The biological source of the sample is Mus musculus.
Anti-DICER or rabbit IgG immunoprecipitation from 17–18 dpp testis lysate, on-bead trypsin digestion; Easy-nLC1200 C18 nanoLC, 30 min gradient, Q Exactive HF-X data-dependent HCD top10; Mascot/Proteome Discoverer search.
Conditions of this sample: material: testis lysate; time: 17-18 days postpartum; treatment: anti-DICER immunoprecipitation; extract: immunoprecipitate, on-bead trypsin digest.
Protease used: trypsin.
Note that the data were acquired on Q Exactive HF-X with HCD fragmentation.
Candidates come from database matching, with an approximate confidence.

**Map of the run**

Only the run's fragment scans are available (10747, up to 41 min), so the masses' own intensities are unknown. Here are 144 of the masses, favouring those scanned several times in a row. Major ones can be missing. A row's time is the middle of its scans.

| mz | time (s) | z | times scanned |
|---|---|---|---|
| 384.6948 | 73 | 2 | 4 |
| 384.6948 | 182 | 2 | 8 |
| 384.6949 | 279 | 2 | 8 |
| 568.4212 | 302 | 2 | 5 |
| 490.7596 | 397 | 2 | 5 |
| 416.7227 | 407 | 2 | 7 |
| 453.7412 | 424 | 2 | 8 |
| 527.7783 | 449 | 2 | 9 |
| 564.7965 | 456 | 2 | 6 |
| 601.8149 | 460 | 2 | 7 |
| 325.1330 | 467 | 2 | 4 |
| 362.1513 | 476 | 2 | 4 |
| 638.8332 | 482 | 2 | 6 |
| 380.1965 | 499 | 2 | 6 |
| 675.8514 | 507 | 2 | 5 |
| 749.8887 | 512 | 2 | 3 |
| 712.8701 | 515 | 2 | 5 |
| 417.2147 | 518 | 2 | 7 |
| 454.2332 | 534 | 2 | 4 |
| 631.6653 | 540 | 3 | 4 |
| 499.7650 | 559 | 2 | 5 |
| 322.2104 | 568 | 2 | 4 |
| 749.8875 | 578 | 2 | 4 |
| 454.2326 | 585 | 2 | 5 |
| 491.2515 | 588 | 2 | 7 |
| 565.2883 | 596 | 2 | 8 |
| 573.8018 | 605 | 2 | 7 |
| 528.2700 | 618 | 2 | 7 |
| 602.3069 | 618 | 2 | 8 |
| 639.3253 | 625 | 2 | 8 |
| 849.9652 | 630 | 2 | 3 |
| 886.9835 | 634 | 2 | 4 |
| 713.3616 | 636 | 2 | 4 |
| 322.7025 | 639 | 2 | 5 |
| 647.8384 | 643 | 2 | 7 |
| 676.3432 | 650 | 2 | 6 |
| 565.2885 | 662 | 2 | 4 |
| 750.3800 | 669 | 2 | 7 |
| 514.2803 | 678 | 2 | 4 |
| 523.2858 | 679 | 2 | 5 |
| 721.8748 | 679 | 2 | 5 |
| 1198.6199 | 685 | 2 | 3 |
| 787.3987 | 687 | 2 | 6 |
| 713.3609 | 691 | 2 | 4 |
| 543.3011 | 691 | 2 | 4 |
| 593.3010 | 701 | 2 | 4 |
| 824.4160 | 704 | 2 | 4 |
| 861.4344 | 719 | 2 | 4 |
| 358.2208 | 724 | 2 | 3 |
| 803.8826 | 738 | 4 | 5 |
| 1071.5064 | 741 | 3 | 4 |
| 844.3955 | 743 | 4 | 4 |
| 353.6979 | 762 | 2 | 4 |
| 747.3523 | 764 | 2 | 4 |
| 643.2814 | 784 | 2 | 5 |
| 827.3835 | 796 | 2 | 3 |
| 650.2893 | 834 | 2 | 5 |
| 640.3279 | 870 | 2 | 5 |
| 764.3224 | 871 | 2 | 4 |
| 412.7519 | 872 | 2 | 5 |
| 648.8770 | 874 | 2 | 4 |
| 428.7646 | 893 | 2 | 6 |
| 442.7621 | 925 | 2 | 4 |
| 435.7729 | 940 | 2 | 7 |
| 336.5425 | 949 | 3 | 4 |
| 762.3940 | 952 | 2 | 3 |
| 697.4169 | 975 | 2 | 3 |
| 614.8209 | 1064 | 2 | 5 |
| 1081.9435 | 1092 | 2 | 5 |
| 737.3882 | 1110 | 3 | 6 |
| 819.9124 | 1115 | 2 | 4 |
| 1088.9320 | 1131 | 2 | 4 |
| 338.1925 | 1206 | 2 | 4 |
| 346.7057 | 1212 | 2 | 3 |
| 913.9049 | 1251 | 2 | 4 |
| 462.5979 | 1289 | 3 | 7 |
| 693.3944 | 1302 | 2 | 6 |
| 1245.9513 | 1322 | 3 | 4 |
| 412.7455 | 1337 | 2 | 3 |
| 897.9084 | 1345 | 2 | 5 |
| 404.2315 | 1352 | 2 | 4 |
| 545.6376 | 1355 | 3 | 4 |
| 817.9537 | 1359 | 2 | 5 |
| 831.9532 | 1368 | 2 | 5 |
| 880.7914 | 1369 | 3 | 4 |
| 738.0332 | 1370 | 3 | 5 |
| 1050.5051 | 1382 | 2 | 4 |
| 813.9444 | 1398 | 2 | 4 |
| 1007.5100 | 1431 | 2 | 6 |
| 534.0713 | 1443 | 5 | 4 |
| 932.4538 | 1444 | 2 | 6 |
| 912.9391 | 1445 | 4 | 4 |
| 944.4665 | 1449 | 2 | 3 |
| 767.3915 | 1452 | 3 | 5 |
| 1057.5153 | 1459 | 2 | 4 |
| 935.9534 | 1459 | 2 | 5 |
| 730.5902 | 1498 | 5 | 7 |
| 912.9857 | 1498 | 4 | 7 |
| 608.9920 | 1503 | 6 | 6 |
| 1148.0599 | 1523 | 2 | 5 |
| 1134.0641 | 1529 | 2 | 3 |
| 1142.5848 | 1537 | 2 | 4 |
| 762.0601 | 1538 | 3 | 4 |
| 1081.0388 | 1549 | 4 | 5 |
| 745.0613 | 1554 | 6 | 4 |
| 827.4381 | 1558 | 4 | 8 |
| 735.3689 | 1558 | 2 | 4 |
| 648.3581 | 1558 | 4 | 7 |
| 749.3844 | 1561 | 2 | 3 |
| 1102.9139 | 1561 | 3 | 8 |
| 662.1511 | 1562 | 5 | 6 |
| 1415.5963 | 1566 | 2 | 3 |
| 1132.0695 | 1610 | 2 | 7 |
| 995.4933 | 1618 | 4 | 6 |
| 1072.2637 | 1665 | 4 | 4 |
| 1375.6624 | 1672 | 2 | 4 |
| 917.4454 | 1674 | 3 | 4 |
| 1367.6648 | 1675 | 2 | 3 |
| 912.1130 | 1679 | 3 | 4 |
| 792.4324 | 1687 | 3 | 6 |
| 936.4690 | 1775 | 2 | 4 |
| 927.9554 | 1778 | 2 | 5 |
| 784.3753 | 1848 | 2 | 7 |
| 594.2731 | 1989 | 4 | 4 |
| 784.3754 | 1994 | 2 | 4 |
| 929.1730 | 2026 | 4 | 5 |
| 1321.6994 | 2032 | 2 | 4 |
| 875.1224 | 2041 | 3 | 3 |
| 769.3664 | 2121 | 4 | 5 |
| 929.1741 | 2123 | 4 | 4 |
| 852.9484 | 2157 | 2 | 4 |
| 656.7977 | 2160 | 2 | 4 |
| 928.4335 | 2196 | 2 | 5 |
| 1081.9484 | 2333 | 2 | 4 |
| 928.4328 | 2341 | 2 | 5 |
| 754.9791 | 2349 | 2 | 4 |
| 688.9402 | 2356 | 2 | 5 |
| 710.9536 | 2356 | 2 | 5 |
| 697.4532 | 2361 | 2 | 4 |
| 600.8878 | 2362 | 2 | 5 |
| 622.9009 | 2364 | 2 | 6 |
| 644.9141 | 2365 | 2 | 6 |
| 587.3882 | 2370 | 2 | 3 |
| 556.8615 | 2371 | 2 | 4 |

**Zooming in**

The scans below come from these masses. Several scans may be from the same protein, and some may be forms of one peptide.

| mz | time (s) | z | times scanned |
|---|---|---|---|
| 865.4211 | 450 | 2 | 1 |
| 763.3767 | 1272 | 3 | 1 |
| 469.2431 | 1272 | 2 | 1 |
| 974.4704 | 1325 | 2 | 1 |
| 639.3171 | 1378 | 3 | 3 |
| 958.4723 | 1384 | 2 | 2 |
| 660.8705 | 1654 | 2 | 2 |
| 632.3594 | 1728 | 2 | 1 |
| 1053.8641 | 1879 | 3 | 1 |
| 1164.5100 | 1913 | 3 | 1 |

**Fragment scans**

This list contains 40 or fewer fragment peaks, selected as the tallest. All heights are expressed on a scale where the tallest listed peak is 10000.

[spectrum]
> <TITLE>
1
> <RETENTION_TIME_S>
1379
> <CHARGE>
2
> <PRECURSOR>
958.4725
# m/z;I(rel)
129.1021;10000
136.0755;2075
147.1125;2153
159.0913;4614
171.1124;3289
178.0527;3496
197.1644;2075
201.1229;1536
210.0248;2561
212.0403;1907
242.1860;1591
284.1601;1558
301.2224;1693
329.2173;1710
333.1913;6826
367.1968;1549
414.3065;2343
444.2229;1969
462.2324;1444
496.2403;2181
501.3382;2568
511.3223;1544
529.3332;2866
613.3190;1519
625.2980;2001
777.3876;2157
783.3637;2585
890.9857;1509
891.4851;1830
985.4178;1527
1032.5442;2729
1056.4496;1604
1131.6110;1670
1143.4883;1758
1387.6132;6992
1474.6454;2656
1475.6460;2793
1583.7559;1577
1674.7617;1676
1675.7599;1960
Candidates, best first:
1. KISLSPFSASDSAYEWK: very strong
Identified fragments: 129.10 is y1-H2O, 1387.61 is y12, 333.19 is y2, 159.09 is immonium W, 529.33 is b5, 1475.65 is y13 isotope, 1474.65 is y13, 783.36 is y6, 501.34 is a5, 147.11 is y1, 136.08 is immonium Y, 625.30 is y4, 444.22 is y3-H2O, 1675.76 is y15 isotope, 1143.49 is y10, 329.22 is b3, 301.22 is a3, 1674.76 is y15, 242.19 is b2, 1583.76 is b15, 511.32 is b5-H2O, 201.12 is internal IS, 985.42 is y8, 462.23 is y3

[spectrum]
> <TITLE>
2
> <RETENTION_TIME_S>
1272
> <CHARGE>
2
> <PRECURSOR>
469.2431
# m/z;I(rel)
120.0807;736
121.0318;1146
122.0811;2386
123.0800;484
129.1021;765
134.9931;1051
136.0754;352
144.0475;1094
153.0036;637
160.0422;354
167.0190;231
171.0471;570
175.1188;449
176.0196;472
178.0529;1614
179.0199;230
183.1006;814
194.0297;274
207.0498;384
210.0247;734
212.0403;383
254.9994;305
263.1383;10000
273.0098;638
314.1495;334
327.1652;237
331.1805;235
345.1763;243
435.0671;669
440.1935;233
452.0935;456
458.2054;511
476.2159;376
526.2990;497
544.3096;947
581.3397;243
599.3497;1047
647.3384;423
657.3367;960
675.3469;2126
Candidates, best first:
1. KASLGSMPF: weak
Identified fragments: 263.14 is y2, 675.35 is b7, 657.34 is b7-H2O, 544.31 is b6, 120.08 is immonium F, 526.30 is b6-H2O, 345.18 is internal SLGS

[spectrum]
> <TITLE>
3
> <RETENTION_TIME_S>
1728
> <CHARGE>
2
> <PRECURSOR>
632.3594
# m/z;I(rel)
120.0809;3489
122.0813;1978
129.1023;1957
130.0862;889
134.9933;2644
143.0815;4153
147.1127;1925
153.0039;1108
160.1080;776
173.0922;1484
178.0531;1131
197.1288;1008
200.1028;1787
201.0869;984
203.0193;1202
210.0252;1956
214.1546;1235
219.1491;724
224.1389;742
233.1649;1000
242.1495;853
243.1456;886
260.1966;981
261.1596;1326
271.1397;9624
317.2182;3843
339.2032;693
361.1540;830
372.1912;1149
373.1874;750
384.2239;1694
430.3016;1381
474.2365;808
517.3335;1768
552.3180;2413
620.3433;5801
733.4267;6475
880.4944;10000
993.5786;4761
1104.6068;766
Candidates, best first:
1. AAQLFLCSLGLK: very strong
Identified fragments: 880.49 is y8, 271.14 is b3, 733.43 is y7, 620.34 is y6, 993.58 is y9, 143.08 is b2, 317.22 is y3, 120.08 is immonium F, 552.32 is y10-H2O^2+, 129.10 is y1-H2O, 147.11 is y1, 200.10 is internal AQ, 517.33 is y5, 384.22 is b4, 430.30 is y4, 261.16 is internal LF, 214.15 is internal QL-CO, 233.16 is internal LF-CO, 260.20 is y2, 130.09 is y1-NH3, 243.15 is a3, 242.15 is internal QL, 361.15 is internal CSLG, 1104.61 is y10-NH3

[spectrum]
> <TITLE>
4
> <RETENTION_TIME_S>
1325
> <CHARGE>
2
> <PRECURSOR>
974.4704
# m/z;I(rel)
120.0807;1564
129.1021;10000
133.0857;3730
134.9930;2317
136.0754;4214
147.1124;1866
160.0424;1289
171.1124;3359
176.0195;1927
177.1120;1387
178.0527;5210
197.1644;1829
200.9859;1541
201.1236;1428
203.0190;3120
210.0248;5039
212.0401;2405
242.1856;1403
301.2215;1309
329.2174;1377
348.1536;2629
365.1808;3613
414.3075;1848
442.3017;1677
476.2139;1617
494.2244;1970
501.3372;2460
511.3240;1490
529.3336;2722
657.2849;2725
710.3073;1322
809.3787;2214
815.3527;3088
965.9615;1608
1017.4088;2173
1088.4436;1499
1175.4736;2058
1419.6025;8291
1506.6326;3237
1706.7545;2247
Compared with scan 1, this peptide measures about 32.00 Da heavier. Recurring here: scan 1's b2, b3, b5 and y1. Moved by the same mass: that scan's y2 to 365.18, y3 to 494.22, y4 to 657.28, y6 to 815.35, y8 to 1017.41.
Candidates, best first:
1. KISLSPFSASDSAYEW[+31.9898]K: strong
Identified fragments: 129.10 is y1-H2O, 1419.60 is y12, 136.08 is immonium Y, 365.18 is y2, 1506.63 is y13, 815.35 is y6, 657.28 is y4, 529.33 is b5, 348.15 is y2-NH3, 501.34 is a5, 1706.75 is y15, 1017.41 is y8, 1175.47 is y10, 494.22 is y3, 147.11 is y1, 414.31 is a4, 442.30 is b4, 476.21 is y3-H2O, 965.96 is precursor-NH3^2+, 120.08 is immonium F, 1088.44 is y9, 511.32 is b5-H2O, 201.12 is internal IS, 242.19 is b2, 329.22 is b3, 710.31 is y12^2+, 301.22 is a3

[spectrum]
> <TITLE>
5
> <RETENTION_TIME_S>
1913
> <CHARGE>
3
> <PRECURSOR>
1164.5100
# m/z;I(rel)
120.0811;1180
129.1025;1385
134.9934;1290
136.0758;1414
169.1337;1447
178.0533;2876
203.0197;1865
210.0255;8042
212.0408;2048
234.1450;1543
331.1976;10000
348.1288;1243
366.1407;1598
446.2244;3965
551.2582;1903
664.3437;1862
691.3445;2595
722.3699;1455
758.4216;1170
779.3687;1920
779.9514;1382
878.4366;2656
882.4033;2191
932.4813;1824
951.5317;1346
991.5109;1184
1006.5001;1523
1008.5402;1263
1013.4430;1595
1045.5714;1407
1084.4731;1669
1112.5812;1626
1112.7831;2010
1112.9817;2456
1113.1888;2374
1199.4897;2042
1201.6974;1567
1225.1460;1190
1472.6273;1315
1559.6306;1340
Candidates, best first:
1. KASLGSM[+15.9949]PFASGLEDFDYSSWDAMC[+57.0215]YLDPSK: strong
Identified fragments: 331.20 is y3, 446.22 is y4, 691.34 is b7, 882.40 is y7, 1084.47 is y9, 1013.44 is y8, 234.15 is y2, 1006.50 is b10, 722.37 is y6, 136.08 is immonium Y, 129.10 is y1-H2O, 1472.63 is y12, 120.08 is immonium F

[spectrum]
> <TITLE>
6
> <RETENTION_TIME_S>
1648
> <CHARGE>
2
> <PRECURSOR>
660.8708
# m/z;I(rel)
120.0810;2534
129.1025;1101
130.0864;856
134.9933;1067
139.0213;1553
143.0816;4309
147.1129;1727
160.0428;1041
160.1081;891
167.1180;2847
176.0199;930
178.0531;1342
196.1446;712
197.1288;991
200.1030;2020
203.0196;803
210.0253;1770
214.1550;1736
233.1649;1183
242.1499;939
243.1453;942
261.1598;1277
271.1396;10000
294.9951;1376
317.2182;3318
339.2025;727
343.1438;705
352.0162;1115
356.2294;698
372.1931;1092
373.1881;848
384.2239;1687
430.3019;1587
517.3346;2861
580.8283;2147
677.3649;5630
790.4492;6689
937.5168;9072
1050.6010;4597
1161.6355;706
Compared with scan 3, the neutral mass is about 57.02 Da heavier. Shared peaks include scan 3's b2, b3, b4, y1, y3, y4 and y5. Moved by the same mass: that scan's y6 to 677.36, y7 to 790.45, y8 to 937.52, y9 to 1050.60.
Candidates, best first:
1. AAQLFLC[+57.0215]SLGLK: very strong
Identified fragments: 271.14 is b3, 937.52 is y8, 790.45 is y7, 677.36 is y6, 1050.60 is y9, 143.08 is b2, 317.22 is y3, 517.33 is y5, 120.08 is immonium F, 580.83 is y10-H2O^2+, 200.10 is internal AQ, 214.16 is internal QL-CO, 147.11 is y1, 384.22 is b4, 430.30 is y4, 261.16 is internal LF, 233.16 is internal LF-CO, 129.10 is y1-H2O, 243.15 is a3, 242.15 is internal QL, 130.09 is y1-NH3, 1161.64 is y10-NH3, 356.23 is a4

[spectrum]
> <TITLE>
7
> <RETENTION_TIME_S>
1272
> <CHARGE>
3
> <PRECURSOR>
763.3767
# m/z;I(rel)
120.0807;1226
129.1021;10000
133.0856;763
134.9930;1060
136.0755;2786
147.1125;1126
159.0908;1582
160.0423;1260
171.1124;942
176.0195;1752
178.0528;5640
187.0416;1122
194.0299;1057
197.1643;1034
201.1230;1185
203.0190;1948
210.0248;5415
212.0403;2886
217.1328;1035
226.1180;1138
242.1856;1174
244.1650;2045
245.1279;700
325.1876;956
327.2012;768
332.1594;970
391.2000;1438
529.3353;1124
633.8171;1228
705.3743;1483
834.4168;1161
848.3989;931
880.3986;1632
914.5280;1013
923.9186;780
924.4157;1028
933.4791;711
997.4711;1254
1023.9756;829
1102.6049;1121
Relative to scan 1, the neutral mass is about 372.18 Da heavier. Shared peaks include that scan's b2, b5 and y1. Shifted by that mass: that scan's y2 to 705.37 (y5 here), y3 to 834.42 (y6 here), y4 to 997.47 (y7 here).
Candidates, best first:
1. KISLSPFSASDSAYEWKM[+15.9949]PK: strong
Identified fragments: 129.10 is y1-H2O, 136.08 is immonium Y, 244.17 is y2, 880.40 is y15^2+, 159.09 is immonium W, 705.37 is y5, 391.20 is y3, 997.47 is y7, 120.08 is immonium F, 242.19 is b2, 834.42 is y6, 147.11 is y1, 529.34 is b5, 924.42 is y16^2+ isotope, 332.16 is internal SPF, 848.40 is y15-CH4SO^2+, 1023.98 is y18^2+, 923.92 is y16^2+, 327.20 is y3-CH4SO, 933.48 is y7-CH4SO

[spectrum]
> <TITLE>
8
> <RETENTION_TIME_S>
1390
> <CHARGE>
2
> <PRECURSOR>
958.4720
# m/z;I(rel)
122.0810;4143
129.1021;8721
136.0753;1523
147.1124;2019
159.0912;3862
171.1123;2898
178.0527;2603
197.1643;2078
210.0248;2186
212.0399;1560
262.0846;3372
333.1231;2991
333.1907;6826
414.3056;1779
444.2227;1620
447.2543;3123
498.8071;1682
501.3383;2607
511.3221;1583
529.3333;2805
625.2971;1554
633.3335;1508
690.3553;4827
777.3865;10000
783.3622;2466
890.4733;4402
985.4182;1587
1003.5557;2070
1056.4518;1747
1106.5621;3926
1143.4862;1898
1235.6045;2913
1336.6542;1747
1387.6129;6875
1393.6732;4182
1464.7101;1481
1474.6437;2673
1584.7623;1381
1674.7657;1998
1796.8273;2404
Same precursor as scan 1 and at about the same time. The peaks in common include that scan's y2, y4, y6, y8, y10, y12, y13 and y15.
Candidates, best first:
1. KISLSPFSASDSAYEWK: very strong
Identified fragments: 129.10 is y1-H2O, 1387.61 is y12, 333.19 is y2, 159.09 is immonium W, 529.33 is b5, 1474.64 is y13, 501.34 is a5, 783.36 is y6, 147.11 is y1, 1674.77 is y15, 1143.49 is y10, 1056.45 is y9, 444.22 is y3-H2O, 985.42 is y8, 511.32 is b5-H2O, 625.30 is y4, 136.08 is immonium Y

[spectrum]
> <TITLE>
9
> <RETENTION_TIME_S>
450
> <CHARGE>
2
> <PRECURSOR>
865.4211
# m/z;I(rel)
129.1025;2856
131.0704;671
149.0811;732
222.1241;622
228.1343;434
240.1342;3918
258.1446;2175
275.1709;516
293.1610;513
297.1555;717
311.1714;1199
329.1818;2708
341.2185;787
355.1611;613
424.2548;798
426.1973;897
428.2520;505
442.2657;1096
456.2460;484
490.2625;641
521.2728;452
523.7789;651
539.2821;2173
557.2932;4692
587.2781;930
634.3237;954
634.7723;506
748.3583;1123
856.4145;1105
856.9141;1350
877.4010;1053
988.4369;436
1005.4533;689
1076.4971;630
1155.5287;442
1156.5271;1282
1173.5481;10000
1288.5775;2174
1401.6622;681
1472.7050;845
Candidates, best first:
1. EKALDPAQENGSSQQK: very strong
Identified fragments: 1173.55 is y11, 557.29 is b5, 240.13 is b2-H2O, 129.10 is y1-H2O, 329.18 is b3, 258.14 is b2, 1288.58 is y12, 539.28 is b5-H2O, 856.91 is precursor-NH3^2+, 1156.53 is y11-NH3, 311.17 is b3-H2O, 748.36 is y7, 856.41 is precursor-H2O^2+, 442.27 is b4, 877.40 is y8, 587.28 is y11^2+, 426.20 is internal PAQE, 1472.71 is y14, 424.25 is b4-H2O, 297.16 is internal PAQ, 1005.45 is y9, 1401.66 is y13, 490.26 is y4, 1076.50 is y10, 275.17 is y2, 428.25 is internal KALD, 1155.53 is y11-H2O, 988.44 is y9-NH3

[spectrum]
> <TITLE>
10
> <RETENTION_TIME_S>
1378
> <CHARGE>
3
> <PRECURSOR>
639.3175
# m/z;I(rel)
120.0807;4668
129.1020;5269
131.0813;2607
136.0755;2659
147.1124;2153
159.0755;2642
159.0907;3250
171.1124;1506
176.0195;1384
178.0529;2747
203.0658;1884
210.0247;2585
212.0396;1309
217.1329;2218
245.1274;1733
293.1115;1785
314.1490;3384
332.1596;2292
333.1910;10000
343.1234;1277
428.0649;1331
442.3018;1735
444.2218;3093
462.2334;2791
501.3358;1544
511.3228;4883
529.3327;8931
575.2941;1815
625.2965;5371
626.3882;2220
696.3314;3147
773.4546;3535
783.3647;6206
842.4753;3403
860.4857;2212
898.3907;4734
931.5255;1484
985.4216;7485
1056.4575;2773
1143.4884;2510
Same neutral mass as scan 1, in a different charge state and at about the same time. Shared peaks include scan 1's b5, y1, y2, y3, y4, y6, y8 and y10.
Candidates, best first:
1. KISLSPFSASDSAYEWK: very strong
Identified fragments: 333.19 is y2, 529.33 is b5, 985.42 is y8, 783.36 is y6, 625.30 is y4, 129.10 is y1-H2O, 511.32 is b5-H2O, 898.39 is y7, 120.08 is immonium F, 773.45 is b7, 842.48 is b8-H2O, 314.15 is internal SPF-H2O, 159.09 is immonium W, 696.33 is y5, 444.22 is y3-H2O, 462.23 is y3, 1056.46 is y9, 136.08 is immonium Y, 159.08 is internal SA, 131.08 is internal SA-CO, 1143.49 is y10, 332.16 is internal SPF, 626.39 is b6, 217.13 is internal PF-CO, 860.49 is b8, 147.11 is y1, 203.07 is internal SD, 293.11 is internal YE, 442.30 is b4, 245.13 is internal PF, 501.34 is a5, 931.53 is b9

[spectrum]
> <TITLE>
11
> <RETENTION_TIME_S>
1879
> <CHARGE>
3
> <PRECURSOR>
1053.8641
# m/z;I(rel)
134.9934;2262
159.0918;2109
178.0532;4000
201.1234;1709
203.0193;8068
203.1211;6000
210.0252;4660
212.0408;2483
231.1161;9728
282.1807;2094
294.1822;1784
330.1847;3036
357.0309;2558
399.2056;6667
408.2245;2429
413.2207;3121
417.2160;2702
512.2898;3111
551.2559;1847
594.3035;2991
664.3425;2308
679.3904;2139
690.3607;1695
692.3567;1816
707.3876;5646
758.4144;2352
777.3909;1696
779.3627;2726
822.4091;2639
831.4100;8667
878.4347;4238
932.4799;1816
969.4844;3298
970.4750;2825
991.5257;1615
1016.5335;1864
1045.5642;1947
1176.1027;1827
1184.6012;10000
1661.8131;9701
Candidates, best first:
1. MVVSIFDPPVNWLPPGYVVNQDKSNSEK: weak
Identified fragments: 1184.60 is y21^2+, 231.12 is b2, 1661.81 is y15, 831.41 is y15^2+, 399.21 is b4-H2O, 203.12 is a2, 707.39 is internal PPVNWL, 512.29 is b5-H2O, 330.18 is b3, 594.30 is internal PPVNW, 417.22 is b4, 822.41 is y15-H2O^2+, 408.22 is internal PPVN, 159.09 is immonium W, 692.36 is y6, 294.18 is internal PPV, 201.12 is internal SI

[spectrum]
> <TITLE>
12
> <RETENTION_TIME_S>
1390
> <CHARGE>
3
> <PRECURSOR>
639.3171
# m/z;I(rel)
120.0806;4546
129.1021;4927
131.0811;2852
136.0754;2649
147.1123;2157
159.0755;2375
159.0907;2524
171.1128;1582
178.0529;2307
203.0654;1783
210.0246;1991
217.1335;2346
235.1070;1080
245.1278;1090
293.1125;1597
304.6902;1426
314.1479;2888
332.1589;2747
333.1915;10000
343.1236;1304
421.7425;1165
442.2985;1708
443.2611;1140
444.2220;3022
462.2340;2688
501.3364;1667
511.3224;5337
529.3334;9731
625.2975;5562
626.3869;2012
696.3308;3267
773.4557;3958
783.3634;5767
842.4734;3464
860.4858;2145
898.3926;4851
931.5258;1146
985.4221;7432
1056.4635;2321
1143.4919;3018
The same neutral mass as scan 8, in a different charge state and at about the same time. Shared peaks include that scan's b5, y1, y2, y4, y6, y8, y9 and y10.
Candidates, best first:
1. KISLSPFSASDSAYEWK: very strong
Identified fragments: 333.19 is y2, 529.33 is b5, 985.42 is y8, 783.36 is y6, 625.30 is y4, 511.32 is b5-H2O, 129.10 is y1-H2O, 898.39 is y7, 120.08 is immonium F, 773.46 is b7, 842.47 is b8-H2O, 696.33 is y5, 444.22 is y3-H2O, 1143.49 is y10, 314.15 is internal SPF-H2O, 131.08 is internal SA-CO, 332.16 is internal SPF, 462.23 is y3, 136.08 is immonium Y, 159.09 is immonium W, 159.08 is internal SA, 217.13 is internal PF-CO, 1056.46 is y9, 147.11 is y1, 860.49 is b8, 626.39 is b6, 203.07 is internal SD, 442.30 is b4, 501.34 is a5, 293.11 is internal YE, 304.69 is b6-H2O^2+, 421.74 is b8-H2O^2+, 931.53 is b9, 245.13 is internal PF, 235.11 is internal FS

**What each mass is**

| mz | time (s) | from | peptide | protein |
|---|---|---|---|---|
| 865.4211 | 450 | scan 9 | EKALDPAQENGSSQQK | Dicer1 |
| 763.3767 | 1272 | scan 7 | KISLSPFSASDSAYEWKM[+15.9949]PK | Dicer1 |
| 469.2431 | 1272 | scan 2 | KASLGSMPF (uncertain) | Dicer1, if the peptide is right |
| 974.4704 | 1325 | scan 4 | KISLSPFSASDSAYEW[+31.9898]K | Dicer1 |
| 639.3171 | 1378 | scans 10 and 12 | KISLSPFSASDSAYEWK | Dicer1 |
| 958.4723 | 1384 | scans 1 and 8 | KISLSPFSASDSAYEWK | Dicer1 |
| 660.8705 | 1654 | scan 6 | AAQLFLC[+57.0215]SLGLK | Dicer1 |
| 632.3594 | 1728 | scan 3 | AAQLFLCSLGLK | Dicer1 |
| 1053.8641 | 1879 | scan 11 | MVVSIFDPPVNWLPPGYVVNQDKSNSEK (uncertain) | Dicer1, if the peptide is right |
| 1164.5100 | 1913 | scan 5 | KASLGSM[+15.9949]PFASGLEDFDYSSWDAMC[+57.0215]YLDPSK | Dicer1 |

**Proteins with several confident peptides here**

- Scans 1, 3, 4, 5, 6, 7, 8, 9, 10 and 12: 5 peptides of Endoribonuclease Dicer (Dicer1, Q8R418). These scans cover residues 1462-1512, 1574-1585 and 1596-1611 of its 1916 residues. Scans 2 and 11 may belong here too.